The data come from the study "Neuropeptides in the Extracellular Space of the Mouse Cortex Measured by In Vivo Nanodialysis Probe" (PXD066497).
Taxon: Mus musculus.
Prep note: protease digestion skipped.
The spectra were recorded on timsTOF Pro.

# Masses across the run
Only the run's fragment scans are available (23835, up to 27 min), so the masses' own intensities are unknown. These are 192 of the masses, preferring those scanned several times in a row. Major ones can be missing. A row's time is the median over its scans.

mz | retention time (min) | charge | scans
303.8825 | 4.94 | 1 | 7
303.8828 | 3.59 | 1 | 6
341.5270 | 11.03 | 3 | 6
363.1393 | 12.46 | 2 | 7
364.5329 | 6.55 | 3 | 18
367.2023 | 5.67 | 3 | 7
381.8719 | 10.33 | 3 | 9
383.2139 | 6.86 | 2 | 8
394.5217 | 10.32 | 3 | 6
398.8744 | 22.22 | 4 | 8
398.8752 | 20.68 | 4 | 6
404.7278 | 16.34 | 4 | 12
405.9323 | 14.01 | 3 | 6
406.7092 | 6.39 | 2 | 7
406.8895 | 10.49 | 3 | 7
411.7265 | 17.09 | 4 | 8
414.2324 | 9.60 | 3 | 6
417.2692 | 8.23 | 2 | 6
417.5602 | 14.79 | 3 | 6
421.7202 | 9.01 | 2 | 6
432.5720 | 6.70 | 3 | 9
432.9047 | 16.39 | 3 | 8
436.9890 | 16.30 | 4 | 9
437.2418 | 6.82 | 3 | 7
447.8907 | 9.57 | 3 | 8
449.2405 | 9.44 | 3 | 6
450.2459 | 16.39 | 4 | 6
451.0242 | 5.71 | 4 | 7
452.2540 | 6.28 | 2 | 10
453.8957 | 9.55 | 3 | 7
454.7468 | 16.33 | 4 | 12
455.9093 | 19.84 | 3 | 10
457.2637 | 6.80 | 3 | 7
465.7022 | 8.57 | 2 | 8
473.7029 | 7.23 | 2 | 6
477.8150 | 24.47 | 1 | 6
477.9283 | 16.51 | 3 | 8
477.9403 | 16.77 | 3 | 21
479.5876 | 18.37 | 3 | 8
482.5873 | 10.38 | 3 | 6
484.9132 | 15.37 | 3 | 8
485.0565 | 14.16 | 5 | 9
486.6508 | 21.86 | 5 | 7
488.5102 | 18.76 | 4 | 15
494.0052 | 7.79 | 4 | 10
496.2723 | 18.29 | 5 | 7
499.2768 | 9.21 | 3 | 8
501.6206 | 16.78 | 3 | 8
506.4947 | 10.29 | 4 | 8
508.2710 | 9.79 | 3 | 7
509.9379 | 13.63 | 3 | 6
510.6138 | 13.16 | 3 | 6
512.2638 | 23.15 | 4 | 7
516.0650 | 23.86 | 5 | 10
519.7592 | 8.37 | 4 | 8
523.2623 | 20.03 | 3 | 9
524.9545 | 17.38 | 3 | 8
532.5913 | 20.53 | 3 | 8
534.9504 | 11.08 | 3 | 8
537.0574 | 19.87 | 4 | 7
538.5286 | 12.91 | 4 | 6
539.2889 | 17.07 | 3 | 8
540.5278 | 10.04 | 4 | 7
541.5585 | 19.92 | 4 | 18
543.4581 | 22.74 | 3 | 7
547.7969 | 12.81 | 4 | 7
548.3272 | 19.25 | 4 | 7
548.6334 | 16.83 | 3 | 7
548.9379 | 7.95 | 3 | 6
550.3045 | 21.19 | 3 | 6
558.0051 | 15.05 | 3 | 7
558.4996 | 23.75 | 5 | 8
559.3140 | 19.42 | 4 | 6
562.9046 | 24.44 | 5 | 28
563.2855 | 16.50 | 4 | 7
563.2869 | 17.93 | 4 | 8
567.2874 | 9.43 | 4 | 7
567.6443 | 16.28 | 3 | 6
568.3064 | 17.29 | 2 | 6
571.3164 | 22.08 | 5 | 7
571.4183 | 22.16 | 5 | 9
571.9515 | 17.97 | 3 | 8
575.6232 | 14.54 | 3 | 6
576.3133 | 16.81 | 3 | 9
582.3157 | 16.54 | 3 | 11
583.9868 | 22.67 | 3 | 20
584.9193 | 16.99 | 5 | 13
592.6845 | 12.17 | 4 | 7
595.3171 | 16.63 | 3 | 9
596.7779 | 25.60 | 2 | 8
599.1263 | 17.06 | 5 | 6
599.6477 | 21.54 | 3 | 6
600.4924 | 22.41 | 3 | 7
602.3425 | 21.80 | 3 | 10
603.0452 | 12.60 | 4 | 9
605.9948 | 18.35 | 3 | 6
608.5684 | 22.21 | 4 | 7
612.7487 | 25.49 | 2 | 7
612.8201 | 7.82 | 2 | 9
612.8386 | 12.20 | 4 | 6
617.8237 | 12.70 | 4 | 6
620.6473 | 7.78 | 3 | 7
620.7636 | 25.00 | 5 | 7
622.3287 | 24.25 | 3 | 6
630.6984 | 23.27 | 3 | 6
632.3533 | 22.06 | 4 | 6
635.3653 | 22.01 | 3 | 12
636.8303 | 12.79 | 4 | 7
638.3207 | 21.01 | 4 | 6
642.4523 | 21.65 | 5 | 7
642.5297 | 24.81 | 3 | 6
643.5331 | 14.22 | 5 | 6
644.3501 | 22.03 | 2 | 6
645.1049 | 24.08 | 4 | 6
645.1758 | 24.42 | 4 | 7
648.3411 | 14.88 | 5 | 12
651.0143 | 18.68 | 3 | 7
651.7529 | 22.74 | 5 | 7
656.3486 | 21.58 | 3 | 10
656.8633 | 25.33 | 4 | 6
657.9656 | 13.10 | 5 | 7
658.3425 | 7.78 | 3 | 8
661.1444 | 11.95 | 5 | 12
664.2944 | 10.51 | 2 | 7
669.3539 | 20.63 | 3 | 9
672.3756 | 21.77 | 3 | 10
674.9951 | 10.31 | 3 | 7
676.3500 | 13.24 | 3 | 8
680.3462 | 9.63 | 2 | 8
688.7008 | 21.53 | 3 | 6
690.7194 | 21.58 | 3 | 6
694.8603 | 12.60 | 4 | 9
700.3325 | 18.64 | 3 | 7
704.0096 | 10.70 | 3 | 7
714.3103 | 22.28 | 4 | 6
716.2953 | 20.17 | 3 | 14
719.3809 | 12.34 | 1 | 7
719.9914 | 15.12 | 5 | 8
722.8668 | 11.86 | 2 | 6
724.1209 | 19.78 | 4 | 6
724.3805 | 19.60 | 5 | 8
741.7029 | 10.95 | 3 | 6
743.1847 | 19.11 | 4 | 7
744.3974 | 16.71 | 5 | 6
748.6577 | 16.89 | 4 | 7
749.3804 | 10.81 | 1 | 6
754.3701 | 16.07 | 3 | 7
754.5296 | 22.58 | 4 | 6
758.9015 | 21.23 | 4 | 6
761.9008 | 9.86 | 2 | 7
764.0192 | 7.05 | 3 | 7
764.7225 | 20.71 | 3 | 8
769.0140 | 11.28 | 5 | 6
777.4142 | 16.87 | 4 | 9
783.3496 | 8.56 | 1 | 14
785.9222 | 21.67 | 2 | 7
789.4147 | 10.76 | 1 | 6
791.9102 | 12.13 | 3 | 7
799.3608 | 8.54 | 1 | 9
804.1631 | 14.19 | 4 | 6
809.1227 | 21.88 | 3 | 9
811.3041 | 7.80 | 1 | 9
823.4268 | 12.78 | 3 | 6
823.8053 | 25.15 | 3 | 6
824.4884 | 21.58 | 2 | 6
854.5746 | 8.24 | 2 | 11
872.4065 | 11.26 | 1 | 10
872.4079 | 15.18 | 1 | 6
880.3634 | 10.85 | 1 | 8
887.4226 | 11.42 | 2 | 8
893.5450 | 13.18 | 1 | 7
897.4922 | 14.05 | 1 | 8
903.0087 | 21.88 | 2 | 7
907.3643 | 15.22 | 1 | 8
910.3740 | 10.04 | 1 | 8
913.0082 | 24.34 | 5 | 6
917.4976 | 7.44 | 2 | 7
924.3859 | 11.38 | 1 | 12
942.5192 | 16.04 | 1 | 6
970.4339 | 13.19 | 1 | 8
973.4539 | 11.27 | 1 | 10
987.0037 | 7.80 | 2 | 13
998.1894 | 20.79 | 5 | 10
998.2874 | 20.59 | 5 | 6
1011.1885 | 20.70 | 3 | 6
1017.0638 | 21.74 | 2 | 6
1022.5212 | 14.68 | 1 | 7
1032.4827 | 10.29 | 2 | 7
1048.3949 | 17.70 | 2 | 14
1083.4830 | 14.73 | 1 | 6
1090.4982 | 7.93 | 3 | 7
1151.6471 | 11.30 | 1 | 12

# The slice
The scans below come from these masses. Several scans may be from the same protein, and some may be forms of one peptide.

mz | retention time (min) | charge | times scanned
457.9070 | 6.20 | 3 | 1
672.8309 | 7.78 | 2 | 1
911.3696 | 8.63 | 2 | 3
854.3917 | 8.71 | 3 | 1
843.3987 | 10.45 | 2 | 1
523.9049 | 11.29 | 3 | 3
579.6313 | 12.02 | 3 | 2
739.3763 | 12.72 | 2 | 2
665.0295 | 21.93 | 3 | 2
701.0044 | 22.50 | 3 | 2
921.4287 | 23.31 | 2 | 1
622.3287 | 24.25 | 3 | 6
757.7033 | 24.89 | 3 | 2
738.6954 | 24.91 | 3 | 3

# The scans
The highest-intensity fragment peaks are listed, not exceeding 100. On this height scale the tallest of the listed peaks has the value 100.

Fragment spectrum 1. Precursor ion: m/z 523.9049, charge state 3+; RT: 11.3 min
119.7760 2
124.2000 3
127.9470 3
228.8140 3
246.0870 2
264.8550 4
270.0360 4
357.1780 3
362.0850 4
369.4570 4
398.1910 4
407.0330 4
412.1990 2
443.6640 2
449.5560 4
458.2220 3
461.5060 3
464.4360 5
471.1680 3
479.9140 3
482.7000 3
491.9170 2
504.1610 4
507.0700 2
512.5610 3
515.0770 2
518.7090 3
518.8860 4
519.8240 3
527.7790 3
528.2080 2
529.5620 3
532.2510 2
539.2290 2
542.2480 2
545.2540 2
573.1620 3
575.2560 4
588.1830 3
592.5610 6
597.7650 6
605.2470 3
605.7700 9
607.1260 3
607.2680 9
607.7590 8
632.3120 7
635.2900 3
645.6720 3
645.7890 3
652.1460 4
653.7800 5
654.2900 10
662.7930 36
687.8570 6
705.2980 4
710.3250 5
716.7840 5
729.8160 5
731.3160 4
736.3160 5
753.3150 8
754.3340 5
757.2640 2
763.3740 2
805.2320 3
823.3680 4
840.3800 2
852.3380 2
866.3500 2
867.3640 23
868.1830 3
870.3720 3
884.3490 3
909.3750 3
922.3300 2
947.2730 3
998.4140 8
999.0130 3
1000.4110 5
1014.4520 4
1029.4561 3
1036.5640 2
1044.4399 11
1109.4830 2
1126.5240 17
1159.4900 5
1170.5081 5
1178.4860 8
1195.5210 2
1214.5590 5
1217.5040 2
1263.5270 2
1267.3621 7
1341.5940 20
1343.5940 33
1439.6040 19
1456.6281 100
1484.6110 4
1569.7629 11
Candidates, best first:
#1 LDQSKMNCDRVFN [85%]
#2 anything else [15%]
Marked peaks: MN internal (246.0870); b3 (357.1780); y10++ (607.2680); y5-H2O (632.3120); b11++ (645.7890); y11-NH3++ (662.7930); b12-H2O++ (710.3250); y6-NH3 (736.3160); y7 (867.3640); y8 (998.4140); y9-NH3 (1109.4830); y9 (1126.5240); y10-H2O (1195.5210); y11 (1341.5940); y12-NH3 (1439.6040); y12 (1456.6281)

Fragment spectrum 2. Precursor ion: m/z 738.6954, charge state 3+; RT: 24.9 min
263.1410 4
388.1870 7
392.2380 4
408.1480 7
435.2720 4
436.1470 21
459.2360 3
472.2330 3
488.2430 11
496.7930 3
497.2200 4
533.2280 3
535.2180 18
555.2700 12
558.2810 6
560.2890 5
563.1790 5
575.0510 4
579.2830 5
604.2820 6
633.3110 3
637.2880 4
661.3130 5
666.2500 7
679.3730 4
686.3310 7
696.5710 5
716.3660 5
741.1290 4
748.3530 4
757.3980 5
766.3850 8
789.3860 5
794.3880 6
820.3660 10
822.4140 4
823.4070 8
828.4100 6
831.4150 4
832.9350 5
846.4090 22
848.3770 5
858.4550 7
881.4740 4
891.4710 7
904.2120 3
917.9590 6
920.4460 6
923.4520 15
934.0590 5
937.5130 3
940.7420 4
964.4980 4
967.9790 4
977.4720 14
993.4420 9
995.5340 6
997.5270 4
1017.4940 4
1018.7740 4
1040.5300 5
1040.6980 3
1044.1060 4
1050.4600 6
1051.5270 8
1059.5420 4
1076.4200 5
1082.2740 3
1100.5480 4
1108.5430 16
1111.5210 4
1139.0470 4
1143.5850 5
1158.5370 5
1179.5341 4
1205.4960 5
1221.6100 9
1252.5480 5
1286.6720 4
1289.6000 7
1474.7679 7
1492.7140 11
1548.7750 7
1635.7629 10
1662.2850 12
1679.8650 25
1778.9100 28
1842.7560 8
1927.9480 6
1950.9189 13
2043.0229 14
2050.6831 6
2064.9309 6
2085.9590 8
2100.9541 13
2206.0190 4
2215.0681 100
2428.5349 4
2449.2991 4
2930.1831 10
Candidates, best first:
#1 (ac)-MDFVMKQALGGATKDMGKML [99%]
Marked peaks: y2 (263.1410); a3 (408.1480); b3 (436.1470); MKQA internal (459.2360); b8++ (497.2200); b4 (535.2180); y5 (579.2830); b12-H2O++ (637.2880); b5 (666.2500); y15-NH3++ (766.3850); y7 (822.4140); y16-H2O++ (831.4150); y17-NH3++ (881.4740); y8 (923.4520); b18-NH3++ (967.9790); y9-NH3 (977.4720); b8 (993.4420); y10 (1051.5270); y11 (1108.5430); y12 (1221.6100); b15 (1635.7629); y16 (1679.8650); y17 (1778.9100); b19-H2O (2064.9309)

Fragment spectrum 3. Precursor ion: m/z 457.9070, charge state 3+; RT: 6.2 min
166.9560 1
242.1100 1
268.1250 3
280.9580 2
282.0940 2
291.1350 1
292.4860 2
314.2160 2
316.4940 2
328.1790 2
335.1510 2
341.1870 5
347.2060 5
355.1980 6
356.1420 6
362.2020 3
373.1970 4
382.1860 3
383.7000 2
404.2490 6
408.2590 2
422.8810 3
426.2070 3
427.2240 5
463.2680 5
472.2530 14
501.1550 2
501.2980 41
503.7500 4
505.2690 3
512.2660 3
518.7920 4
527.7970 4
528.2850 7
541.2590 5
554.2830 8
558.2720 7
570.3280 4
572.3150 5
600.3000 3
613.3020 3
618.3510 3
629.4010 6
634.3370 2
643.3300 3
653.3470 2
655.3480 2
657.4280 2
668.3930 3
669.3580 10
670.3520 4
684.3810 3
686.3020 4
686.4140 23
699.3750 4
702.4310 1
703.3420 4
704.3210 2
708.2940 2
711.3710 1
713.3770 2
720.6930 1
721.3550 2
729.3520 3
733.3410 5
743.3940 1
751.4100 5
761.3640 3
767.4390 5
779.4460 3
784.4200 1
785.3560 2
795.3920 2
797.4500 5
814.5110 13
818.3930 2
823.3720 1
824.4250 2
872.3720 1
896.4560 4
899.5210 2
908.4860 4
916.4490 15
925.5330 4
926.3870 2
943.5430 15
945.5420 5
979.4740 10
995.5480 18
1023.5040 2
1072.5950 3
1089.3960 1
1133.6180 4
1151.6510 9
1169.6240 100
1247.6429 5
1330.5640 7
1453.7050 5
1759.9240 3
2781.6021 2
Candidates, best first:
#1 SDPEEKGKPGSIK [99%]
Marked peaks: KGK internal (314.2160); PGSI internal (355.1980); PEE internal (356.1420); y4 (404.2490); y9-H2O++ (463.2680); y5 (501.2980); y10-H2O++ (527.7970); y10-NH3++ (528.2850); PEEKG internal (541.2590); b12++ (613.3020); y6 (629.4010); y12-NH3++ (634.3370); PEEKGK internal (669.3580); b6 (686.3020); y7 (686.4140); y8 (814.5110); y9-H2O (925.5330); y9 (943.5430); y10 (1072.5950); y11-H2O (1151.6510)

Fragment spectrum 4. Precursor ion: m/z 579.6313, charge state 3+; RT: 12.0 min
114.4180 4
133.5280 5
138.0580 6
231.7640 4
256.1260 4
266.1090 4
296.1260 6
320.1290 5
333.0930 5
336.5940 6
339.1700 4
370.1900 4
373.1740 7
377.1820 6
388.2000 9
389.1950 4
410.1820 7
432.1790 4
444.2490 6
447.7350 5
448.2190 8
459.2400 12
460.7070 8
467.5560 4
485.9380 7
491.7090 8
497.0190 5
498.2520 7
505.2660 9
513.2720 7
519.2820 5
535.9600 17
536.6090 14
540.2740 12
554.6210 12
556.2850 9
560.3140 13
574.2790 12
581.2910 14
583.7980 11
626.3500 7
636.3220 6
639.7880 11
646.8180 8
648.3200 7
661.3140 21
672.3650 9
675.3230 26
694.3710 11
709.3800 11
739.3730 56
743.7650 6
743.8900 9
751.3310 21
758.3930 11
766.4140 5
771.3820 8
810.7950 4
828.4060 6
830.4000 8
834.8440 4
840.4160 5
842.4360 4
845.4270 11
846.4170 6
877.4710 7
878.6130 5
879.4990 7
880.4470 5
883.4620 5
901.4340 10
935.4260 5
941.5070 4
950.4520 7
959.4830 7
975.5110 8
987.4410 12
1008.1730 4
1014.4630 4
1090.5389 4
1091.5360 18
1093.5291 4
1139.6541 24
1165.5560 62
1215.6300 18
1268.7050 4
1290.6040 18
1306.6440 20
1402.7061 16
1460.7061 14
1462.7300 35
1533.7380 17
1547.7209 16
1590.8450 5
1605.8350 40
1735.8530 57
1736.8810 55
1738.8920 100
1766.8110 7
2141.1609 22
Candidates, best first:
#1 MKQALGGATKDMGKMLG [90%]
Marked peaks: b3-H2O (370.1900); b3 (388.2000); b4 (459.2400); y12-H2O++ (574.2790); y6 (636.3220); b14++ (709.3800); y15++ (739.3730); y11-H2O (1090.5389); y11-NH3 (1091.5360); y12 (1165.5560); y15-NH3 (1460.7061); y16 (1605.8350); prec (1736.8810)

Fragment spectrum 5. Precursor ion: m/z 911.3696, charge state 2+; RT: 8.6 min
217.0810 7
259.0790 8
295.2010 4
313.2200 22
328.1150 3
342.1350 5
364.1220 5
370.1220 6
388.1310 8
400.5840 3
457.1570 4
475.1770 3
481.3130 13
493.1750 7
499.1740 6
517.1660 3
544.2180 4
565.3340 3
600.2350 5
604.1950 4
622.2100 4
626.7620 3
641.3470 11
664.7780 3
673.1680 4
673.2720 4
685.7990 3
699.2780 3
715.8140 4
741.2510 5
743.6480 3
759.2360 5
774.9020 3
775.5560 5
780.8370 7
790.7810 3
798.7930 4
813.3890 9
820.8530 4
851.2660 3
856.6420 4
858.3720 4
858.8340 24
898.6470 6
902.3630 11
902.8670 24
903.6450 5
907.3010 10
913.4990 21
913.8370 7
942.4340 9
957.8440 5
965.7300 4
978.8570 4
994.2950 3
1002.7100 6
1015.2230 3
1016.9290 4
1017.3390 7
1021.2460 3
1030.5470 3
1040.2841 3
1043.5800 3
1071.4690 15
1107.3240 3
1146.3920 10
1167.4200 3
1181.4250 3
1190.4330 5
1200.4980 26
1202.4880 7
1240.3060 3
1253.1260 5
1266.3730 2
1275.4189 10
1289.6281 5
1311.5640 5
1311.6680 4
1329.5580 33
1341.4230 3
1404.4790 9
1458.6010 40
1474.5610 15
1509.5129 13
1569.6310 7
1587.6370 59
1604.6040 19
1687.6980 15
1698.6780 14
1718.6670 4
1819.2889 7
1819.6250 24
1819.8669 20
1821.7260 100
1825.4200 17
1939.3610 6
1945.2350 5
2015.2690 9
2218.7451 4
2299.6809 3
Candidates, best first:
#1 KAIPAGCGDEEEEEEES [99%]
Marked peaks: y2-H2O (217.0810); b3 (313.2200); EEE-H2O internal (370.1220); EEE internal (388.1310); b5 (481.3130); y4 (493.1750); y5 (622.2100); b7 (641.3470); b9 (813.3890); b16++ (858.8340); prec-H2O++ (902.3630); prec-NH3++ (902.8670); b10 (942.4340); b11 (1071.4690); b12 (1200.4980); y11-H2O (1266.3730); b13-H2O (1311.5640); b13 (1329.5580); y12 (1341.4230); b14 (1458.6010); y14 (1509.5129); b15-H2O (1569.6310); b15 (1587.6370); y15-H2O (1604.6040); b16-H2O (1698.6780); prec (1821.7260)

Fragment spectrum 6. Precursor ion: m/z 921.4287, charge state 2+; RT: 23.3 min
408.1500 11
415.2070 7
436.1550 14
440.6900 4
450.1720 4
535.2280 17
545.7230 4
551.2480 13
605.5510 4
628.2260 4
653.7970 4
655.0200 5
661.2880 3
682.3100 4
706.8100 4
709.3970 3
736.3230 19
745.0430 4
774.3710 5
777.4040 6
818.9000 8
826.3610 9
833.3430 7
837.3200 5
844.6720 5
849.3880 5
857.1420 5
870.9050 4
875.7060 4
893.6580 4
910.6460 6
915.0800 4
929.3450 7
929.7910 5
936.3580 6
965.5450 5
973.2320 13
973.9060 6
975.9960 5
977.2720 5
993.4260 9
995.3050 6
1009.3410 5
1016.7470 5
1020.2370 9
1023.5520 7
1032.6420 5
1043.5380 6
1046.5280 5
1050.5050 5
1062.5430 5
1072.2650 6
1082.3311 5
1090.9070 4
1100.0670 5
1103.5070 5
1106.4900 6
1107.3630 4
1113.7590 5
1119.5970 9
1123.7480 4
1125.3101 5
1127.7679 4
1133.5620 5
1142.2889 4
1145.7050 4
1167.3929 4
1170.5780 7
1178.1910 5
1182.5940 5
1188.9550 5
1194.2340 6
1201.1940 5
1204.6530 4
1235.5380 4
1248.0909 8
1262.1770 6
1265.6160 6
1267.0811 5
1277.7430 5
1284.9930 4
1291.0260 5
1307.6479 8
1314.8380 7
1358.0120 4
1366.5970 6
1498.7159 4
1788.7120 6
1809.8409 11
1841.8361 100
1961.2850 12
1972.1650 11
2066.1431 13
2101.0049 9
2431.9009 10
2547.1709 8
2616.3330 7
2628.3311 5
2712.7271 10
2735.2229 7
Candidates, best first:
#1 (ac)-MDFVMKQALGGATKDMG [45%]
#2 anything else [55%]
Marked peaks: b3 (436.1550); b4 (535.2280); y5 (551.2480); y7-H2O (661.2880); y8 (736.3230); y15++ (777.4040); y13 (1307.6479)

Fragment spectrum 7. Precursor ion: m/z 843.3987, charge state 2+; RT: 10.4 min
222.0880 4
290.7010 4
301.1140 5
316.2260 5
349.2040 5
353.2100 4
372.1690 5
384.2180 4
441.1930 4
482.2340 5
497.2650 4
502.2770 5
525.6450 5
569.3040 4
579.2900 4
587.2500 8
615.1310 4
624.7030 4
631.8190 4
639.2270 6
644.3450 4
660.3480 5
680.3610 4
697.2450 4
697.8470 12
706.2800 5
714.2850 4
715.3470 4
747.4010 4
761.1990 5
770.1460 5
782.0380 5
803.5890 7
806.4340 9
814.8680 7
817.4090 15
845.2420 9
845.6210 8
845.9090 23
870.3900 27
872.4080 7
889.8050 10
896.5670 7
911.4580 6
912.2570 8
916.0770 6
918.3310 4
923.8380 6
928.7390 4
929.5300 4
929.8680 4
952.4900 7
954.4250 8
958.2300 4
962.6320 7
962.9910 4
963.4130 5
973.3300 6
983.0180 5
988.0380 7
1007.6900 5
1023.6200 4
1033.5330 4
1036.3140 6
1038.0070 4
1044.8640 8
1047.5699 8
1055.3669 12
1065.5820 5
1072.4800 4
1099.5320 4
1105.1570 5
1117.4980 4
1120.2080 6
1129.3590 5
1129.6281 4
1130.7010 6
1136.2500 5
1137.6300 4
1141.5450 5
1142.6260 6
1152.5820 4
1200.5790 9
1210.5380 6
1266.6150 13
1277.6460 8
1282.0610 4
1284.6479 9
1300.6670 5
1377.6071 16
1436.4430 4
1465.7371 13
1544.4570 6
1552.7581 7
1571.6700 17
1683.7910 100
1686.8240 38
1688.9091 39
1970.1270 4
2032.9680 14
Candidates, best first:
#1 (ac)-SELNTKTPPAANQASD [90%]
Marked peaks: b13++ (697.8470); y9 (870.3900); y11 (1099.5320); b11 (1152.5820); y12 (1200.5790); b12 (1266.6150); b15 (1552.7581)

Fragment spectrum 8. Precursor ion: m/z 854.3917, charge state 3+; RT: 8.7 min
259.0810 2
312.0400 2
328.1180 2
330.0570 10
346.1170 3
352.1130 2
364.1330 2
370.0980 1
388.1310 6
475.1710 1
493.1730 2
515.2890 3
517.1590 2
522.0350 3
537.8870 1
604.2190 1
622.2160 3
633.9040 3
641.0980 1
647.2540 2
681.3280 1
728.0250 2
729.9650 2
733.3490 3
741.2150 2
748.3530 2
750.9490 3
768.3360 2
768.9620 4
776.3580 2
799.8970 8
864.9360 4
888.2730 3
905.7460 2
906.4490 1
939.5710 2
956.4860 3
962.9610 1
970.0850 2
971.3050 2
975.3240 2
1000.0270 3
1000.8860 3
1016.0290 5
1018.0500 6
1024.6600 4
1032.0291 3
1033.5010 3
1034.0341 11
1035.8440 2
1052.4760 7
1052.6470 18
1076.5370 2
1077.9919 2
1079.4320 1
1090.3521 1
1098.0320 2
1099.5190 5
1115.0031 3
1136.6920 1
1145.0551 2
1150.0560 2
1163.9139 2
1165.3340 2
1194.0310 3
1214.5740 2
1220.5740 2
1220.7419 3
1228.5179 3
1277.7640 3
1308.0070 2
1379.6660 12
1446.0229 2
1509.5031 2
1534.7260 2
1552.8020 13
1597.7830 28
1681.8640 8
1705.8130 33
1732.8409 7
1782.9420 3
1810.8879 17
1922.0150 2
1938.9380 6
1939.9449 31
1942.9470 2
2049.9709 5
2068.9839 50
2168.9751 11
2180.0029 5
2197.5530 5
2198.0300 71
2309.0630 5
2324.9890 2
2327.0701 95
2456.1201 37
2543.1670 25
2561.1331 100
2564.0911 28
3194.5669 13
Compared with scan 5, the neutral mass is about 739.43 Da heavier. The peaks in common include that scan's y4, y5 and y14. Moved by the same mass: that scan's b3 to 1052.6470 (b10 here), b5 to 1220.7419 (b12 here), b9 to 1552.8020 (b16 here), b10 to 1681.8640 (b17 here), b11 to 1810.8879 (b18 here).
Candidates, best first:
#1 GSLTRPKKAIPAGCGDEEEEEEES [99%]
Marked peaks: y3-H2O (346.1170); y3 (364.1330); EEE internal (388.1310); y4-H2O (475.1710); y4 (493.1730); b5 (515.2890); y5 (622.2160); b9 (939.5710); a10 (1024.6600); b10 (1052.6470); b21++ (1099.5190); b12 (1220.7419); b13 (1277.7640); y14 (1509.5031); b16 (1552.8020); b17 (1681.8640); b18 (1810.8879); b19 (1939.9449); b20 (2068.9839); b21-H2O (2180.0029); b21 (2198.0300); b22-H2O (2309.0630); b22 (2327.0701); b23 (2456.1201)

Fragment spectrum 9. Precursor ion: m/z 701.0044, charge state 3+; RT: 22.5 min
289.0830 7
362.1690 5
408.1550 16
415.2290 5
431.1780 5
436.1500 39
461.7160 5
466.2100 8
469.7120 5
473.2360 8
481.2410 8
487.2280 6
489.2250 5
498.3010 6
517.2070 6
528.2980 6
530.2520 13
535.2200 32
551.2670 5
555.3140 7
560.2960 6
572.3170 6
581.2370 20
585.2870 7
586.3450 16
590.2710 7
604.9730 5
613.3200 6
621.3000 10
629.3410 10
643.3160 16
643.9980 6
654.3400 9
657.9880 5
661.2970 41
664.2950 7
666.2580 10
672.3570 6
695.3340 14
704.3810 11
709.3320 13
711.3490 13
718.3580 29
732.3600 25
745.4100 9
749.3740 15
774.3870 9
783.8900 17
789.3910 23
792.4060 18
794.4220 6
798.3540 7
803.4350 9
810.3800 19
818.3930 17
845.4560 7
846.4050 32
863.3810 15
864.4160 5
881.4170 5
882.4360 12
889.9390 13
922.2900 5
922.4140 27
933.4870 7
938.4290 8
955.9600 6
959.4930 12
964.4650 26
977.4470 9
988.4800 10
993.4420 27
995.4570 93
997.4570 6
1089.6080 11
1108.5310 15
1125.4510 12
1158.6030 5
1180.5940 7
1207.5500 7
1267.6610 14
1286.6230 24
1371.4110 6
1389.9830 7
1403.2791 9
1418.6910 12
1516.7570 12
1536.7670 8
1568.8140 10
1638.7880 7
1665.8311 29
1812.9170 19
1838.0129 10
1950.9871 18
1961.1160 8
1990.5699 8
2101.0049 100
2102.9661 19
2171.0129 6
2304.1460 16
Against scan 2, this peptide measures about 113.07 Da lighter. Shared peaks include scan 2's b3, b4, b5 and b8. Shifted by that mass: that scan's y5 to 466.2100 (y4 here), y7 to 709.3320 (y6 here), y8 to 810.3800 (y7 here), y11 to 995.4570 (y10 here), y12 to 1108.5310 (y11 here).
Candidates, best first:
#1 (ac)-MDFVMKQALGGATKDMGKM [99%]
Marked peaks: b2 (289.0830); DFV internal (362.1690); a3 (408.1550); b3 (436.1500); b7++ (461.7160); y4 (466.2100); y10-H2O++ (489.2250); b4-H2O (517.2070); b4 (535.2200); y5 (581.2370); y17+++ (604.9730); y18+++ (643.3160); b5 (666.2580); prec-NH3+++ (695.3340); y6 (709.3320); y14++ (718.3580); y15++ (783.8900); y7 (810.3800); b15++ (818.3930); y8 (881.4170); b7 (922.4140); y9 (938.4290); y18-NH3++ (955.9600); y18++ (964.4650); y10-H2O (977.4470); b8 (993.4420); y10 (995.4570); y11 (1108.5310); y14-NH3 (1418.6910); y16 (1665.8311); y17 (1812.9170)

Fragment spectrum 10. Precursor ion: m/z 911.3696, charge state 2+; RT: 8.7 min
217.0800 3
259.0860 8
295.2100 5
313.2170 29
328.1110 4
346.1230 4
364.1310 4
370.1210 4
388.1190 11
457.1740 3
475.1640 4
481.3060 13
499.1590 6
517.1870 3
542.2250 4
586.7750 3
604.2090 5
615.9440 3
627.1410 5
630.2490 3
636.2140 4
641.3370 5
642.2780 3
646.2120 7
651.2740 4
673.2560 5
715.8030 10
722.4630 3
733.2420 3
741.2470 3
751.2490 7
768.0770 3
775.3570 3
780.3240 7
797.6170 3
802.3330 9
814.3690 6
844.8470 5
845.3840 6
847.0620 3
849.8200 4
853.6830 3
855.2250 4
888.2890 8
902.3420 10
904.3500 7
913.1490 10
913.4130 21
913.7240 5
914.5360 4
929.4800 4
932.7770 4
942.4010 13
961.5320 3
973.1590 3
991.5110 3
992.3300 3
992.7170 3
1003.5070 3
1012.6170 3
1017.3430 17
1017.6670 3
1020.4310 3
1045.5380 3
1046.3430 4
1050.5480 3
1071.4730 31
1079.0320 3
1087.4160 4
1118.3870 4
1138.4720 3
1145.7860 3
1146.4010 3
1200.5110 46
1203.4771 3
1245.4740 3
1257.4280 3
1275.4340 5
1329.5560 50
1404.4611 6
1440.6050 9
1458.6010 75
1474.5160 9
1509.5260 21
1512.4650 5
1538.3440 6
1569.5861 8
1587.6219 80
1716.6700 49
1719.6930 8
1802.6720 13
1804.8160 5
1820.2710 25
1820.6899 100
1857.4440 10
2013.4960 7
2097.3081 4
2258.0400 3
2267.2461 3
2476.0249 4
The same precursor as scan 5 and at about the same time. Recurring here: that scan's b5, b7, b11, b12, b13, b14, b15 and y14.
Candidates, best first:
#1 KAIPAGCGDEEEEEEES [99%]
Marked peaks: y2-H2O (217.0800); b3-H2O (295.2100); b3 (313.2170); y3-H2O (346.1230); y3 (364.1310); y4-H2O (475.1640); b5 (481.3060); y5-H2O (604.2090); b7 (641.3370); y6-H2O (733.2420); y6 (751.2490); b16-H2O++ (849.8200); prec-H2O++ (902.3420); b11 (1071.4730); b12 (1200.5110); b13 (1329.5560); b14-H2O (1440.6050); b14 (1458.6010); y14 (1509.5260); b15 (1587.6219); b16 (1716.6700)

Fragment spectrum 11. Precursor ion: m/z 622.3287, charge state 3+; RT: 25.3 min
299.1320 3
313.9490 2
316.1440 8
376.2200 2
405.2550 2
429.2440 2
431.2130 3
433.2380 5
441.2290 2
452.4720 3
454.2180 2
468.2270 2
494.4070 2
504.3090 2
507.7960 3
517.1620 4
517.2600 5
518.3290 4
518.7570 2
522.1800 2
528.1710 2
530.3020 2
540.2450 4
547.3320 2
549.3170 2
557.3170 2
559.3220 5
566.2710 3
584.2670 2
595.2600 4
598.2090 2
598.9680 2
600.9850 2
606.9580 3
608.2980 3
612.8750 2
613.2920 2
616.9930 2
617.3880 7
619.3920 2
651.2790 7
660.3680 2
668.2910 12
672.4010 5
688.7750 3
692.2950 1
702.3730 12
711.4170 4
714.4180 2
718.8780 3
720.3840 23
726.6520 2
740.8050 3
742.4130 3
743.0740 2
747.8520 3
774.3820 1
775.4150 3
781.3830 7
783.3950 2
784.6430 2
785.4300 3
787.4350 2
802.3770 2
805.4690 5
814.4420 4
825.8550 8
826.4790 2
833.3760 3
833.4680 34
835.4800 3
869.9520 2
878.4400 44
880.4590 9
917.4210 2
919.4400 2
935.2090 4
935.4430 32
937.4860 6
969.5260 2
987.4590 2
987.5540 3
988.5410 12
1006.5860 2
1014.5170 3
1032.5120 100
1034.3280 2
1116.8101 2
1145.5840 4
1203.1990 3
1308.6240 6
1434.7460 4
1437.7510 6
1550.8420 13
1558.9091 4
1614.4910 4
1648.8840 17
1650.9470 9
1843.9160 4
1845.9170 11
Candidates, best first:
#1 DTVIKYLPGPLQDMFK [50%]
#2 DTVLKYLPGPLQDMFK [50%]
Leucine and isoleucine cannot be told apart here.
Marked peaks for the first candidate: b3 (316.1440); y7-NH3++ (431.2130); y8++ (468.2270); VIKY internal (504.3090); IKYL internal (518.3290); y4 (540.2450); b5 (557.3170); PGPLQD internal (608.2980); y5-NH3 (651.2790); y5 (668.2910); b6-H2O (702.3730); y12++ (718.8780); b6 (720.3840); y13++ (775.4150); y6 (781.3830); a7 (805.4690); b7 (833.4680); y7 (878.4400); y8 (935.4430); b9-H2O (969.5260); b9 (987.5540); y9-H2O (1014.5170); y9 (1032.5120); y10 (1145.5840); y14 (1648.8840)

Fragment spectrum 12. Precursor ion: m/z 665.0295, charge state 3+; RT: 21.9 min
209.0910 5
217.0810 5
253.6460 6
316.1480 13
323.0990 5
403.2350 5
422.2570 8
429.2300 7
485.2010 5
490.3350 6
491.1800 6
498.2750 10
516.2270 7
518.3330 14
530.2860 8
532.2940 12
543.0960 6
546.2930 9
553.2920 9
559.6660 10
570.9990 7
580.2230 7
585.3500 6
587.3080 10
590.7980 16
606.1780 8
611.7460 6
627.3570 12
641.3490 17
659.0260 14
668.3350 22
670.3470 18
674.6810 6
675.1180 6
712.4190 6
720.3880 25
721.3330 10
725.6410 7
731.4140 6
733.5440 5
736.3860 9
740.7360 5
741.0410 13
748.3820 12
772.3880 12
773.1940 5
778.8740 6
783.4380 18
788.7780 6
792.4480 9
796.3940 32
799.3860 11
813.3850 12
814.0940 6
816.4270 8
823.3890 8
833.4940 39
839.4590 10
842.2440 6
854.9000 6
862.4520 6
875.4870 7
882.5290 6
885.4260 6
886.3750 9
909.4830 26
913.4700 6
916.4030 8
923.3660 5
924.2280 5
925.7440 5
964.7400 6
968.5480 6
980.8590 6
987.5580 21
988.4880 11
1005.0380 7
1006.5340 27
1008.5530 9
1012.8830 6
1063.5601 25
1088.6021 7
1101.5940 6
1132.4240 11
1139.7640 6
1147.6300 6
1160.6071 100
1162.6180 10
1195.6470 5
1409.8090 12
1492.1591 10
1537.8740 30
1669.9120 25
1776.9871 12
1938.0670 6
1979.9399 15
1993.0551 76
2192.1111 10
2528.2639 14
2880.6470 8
Candidates, best first:
#1 DTVIKYLPGPLQDMFKK [50%]
#2 DTVLKYLPGPLQDMFKK [50%]
Leucine and isoleucine cannot be told apart here.
Marked peaks for the first candidate: b2 (217.0810); b3 (316.1480); b4 (429.2300); IKYL internal (518.3330); y9++ (532.2940); prec-H2O+++ (659.0260); y5 (668.3350); b6 (720.3880); y6 (796.3940); y14++ (839.4590); y7 (909.4830); b9 (987.5580); y8 (1006.5340); y9 (1063.5601); y10 (1160.6071); y15 (1776.9871)

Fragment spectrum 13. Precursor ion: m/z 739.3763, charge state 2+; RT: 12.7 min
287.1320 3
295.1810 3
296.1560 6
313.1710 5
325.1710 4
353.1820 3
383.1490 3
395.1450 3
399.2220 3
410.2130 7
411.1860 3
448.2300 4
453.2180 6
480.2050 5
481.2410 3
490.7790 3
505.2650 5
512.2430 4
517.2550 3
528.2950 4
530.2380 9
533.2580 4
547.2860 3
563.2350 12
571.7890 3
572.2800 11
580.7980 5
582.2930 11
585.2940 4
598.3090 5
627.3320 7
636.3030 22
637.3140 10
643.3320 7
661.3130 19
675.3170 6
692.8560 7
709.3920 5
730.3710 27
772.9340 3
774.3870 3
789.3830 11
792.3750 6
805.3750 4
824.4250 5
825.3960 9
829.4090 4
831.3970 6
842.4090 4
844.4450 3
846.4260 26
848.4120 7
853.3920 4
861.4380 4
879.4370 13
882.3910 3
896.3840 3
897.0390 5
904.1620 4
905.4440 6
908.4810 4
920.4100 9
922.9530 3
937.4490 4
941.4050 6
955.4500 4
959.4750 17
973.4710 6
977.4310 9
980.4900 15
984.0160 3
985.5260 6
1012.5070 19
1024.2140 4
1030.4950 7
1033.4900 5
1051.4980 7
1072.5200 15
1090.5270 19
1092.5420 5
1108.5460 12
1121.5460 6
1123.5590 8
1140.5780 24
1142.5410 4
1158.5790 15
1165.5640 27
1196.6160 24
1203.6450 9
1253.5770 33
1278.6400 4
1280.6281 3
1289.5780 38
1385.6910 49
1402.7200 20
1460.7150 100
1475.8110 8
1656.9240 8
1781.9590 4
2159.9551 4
Candidates, best first:
#1 QALGGATKDMGKMLG [99%]
Marked peaks: GGAT internal (287.1320); b3-H2O (295.1810); b3-NH3 (296.1560); b4-NH3 (353.1820); b6-NH3 (481.2410); y10-H2O++ (517.2550); b7-NH3 (582.2930); b13-H2O++ (636.3030); b14-H2O++ (692.8560); b8-H2O (709.3920); prec-H2O++ (730.3710); b9-H2O (824.4250); b9-NH3 (825.3960); y8-H2O (861.4380); y8 (879.4370); b10-H2O (955.4500); b10 (973.4710); y9 (980.4900); b11 (1030.4950); y11-H2O (1090.5270); y11 (1108.5460); b12-H2O (1140.5780); b12 (1158.5790); y12 (1165.5640); y13 (1278.6400); b14-NH3 (1385.6910); b14 (1402.7200)

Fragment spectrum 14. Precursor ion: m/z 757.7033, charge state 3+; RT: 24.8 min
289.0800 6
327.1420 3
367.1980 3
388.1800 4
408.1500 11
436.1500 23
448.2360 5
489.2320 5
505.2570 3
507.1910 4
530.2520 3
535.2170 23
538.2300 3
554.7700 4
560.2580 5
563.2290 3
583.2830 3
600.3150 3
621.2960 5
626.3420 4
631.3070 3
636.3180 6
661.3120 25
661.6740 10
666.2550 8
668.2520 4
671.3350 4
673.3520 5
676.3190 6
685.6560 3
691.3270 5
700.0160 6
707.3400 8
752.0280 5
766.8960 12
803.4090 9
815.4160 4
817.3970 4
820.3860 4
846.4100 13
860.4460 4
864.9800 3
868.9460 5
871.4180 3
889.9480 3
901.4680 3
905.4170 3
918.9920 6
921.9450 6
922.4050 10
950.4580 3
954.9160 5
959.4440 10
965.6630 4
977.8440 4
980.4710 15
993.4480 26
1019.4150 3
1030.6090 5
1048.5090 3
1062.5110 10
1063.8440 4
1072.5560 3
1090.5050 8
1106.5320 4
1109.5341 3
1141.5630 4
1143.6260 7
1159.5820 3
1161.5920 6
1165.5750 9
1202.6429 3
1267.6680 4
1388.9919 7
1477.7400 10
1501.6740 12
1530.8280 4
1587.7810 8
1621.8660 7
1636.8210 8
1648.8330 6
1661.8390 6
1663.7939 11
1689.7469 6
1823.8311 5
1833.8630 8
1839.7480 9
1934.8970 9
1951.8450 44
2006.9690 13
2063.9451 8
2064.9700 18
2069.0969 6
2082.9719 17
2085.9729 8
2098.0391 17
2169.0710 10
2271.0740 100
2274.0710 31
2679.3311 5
Compared with scan 2, this peptide measures about 57.02 Da heavier. The peaks in common include scan 2's b3, b4, b5 and b8. Shifted by that mass: that scan's y5 to 636.3180 (y6 here), y8 to 980.4710 (y9 here), y11 to 1165.5750 (y12 here).
Candidates, best first:
#1 (ac)-MDFVMKQALGGATKDMGKMLG [99%]
Marked peaks: b2 (289.0800); a3 (408.1500); b3 (436.1500); b4 (535.2170); y11++ (554.7700); y12++ (583.2830); y13-NH3++ (631.3070); y6 (636.3180); y19+++ (661.6740); b5 (666.2550); y20+++ (700.0160); prec-NH3+++ (752.0280); y16++ (803.4090); y17++ (868.9460); b7 (922.4050); y9 (980.4710); b8 (993.4480); b9 (1106.5320); y12 (1165.5750); y15 (1477.7400); b17 (1823.8311); b18-NH3 (1934.8970); b19-H2O (2064.9700); b19 (2082.9719); y20 (2098.0391); prec (2271.0740)

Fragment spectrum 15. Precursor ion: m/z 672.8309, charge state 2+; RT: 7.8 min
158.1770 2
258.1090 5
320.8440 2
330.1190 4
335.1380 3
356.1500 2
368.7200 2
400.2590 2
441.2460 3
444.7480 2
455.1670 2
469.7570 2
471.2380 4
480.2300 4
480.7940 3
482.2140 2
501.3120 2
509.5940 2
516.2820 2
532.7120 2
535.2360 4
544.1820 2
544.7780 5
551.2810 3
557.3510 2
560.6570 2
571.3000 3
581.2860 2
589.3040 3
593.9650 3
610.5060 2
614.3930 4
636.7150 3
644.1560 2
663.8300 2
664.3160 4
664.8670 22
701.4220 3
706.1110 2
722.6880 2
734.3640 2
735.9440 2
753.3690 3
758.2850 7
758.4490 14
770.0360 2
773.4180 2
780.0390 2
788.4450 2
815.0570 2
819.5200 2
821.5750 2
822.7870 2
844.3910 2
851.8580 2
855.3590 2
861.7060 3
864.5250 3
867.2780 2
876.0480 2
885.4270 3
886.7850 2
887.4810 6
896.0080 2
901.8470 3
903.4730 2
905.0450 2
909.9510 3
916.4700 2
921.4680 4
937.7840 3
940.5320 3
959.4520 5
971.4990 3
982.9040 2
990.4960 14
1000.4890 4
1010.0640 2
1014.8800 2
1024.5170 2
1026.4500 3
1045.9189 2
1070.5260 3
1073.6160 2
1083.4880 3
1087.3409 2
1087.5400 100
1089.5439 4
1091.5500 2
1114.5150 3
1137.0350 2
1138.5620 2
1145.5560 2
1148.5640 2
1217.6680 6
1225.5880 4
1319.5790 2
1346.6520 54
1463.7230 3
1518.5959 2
Candidates, best first:
#1 EQPCEGSLTRPK [99%]
Marked peaks: b2 (258.1090); y3 (400.2590); y4 (501.3120); y5 (614.3930); prec-H2O++ (663.8300); prec-NH3++ (664.3160); y6 (701.4220); y7 (758.4490); y8 (887.4810); y9 (990.4960); y10-NH3 (1070.5260); b10-H2O (1083.4880); y10 (1087.5400)

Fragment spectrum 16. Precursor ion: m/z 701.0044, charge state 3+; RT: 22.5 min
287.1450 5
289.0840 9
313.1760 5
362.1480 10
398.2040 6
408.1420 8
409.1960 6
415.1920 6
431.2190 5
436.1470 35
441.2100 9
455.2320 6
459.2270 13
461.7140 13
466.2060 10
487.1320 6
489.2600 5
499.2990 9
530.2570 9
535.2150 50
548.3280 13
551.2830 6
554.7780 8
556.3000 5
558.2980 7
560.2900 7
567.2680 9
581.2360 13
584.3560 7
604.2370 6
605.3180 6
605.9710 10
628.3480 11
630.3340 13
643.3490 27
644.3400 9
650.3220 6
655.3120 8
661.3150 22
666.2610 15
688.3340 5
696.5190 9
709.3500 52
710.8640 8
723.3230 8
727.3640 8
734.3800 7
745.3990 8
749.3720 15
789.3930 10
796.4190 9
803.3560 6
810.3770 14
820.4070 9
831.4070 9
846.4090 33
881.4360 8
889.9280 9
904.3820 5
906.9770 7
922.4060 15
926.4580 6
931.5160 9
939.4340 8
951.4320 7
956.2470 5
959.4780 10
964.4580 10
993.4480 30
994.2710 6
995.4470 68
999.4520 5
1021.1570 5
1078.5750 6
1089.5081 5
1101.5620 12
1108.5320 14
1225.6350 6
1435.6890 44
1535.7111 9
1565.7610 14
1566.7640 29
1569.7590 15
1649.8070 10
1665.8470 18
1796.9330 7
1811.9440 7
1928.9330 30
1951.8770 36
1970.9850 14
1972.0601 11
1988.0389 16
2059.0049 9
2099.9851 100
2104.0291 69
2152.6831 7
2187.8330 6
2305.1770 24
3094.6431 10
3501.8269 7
The same precursor as scan 9 and at about the same time. Shared peaks include scan 9's y4, y5, y7, y8, y10, y11, y16 and y18++.
Candidates, best first:
#1 (ac)-MDFVMKQALGGATKDMGKM [99%]
Marked peaks: b2 (289.0840); b3 (436.1470); y8++ (441.2100); b7++ (461.7140); y4 (466.2060); b4 (535.2150); y11++ (554.7780); y5 (581.2360); b5 (666.2610); b13-NH3++ (688.3340); y6 (709.3500); y7 (810.3770); y8 (881.4360); b7-H2O (904.3820); y17++ (906.9770); b7 (922.4060); y18++ (964.4580); b8 (993.4480); y10 (995.4470); b9-NH3 (1089.5081); y11 (1108.5320); y15 (1566.7640); y16 (1665.8470)

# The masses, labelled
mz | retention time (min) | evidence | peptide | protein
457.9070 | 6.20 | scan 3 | SDPEEKGKPGSIK | Pcp4l1
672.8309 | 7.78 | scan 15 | EQPCEGSLTRPK | Cplx2
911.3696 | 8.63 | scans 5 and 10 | KAIPAGCGDEEEEEEES | Cplx2
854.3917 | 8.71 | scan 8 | GSLTRPKKAIPAGCGDEEEEEEES | Cplx2
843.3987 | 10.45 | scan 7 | (ac)-SELNTKTPPAANQASD | Pcp4l1
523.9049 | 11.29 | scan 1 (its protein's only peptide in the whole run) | LDQSKMNCDRVFN | Hnrnpl (rests on one peptide)
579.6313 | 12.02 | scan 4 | MKQALGGATKDMGKMLG | Cplx2 (or a close relative)
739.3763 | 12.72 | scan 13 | QALGGATKDMGKMLG | Cplx2 (or a close relative)
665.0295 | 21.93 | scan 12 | DTVIKYLPGPLQDMFKK (I or L uncertain) | Cplx2 (or a close relative)
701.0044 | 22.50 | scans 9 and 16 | (ac)-MDFVMKQALGGATKDMGKM | Cplx2
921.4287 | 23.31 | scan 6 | (ac)-MDFVMKQALGGATKDMG (only a guess) | Cplx2, if the peptide is right
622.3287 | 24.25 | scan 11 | DTVIKYLPGPLQDMFK (I or L uncertain) | Cplx2 (or a close relative)
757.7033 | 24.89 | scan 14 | (ac)-MDFVMKQALGGATKDMGKMLG | Cplx2
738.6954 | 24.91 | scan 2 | (ac)-MDFVMKQALGGATKDMGKML | Cplx2

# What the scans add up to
- Scans 2, 4, 5, 8, 9, 10, 11, 12, 13, 14, 15 and 16: 10 peptides of Complexin-2 (Cplx2, P84086). These scans cover residues 1-21, 87-115 and 118-134 of its 134 residues. 4 of the peptides could also come from a close relative. Scan 6 may belong here too.
- Scans 3 and 7: 2 peptides of Purkinje cell protein 4-like protein 1 (Pcp4l1, Q6W8Q3). These scans cover residues 2-28 of its 68 residues.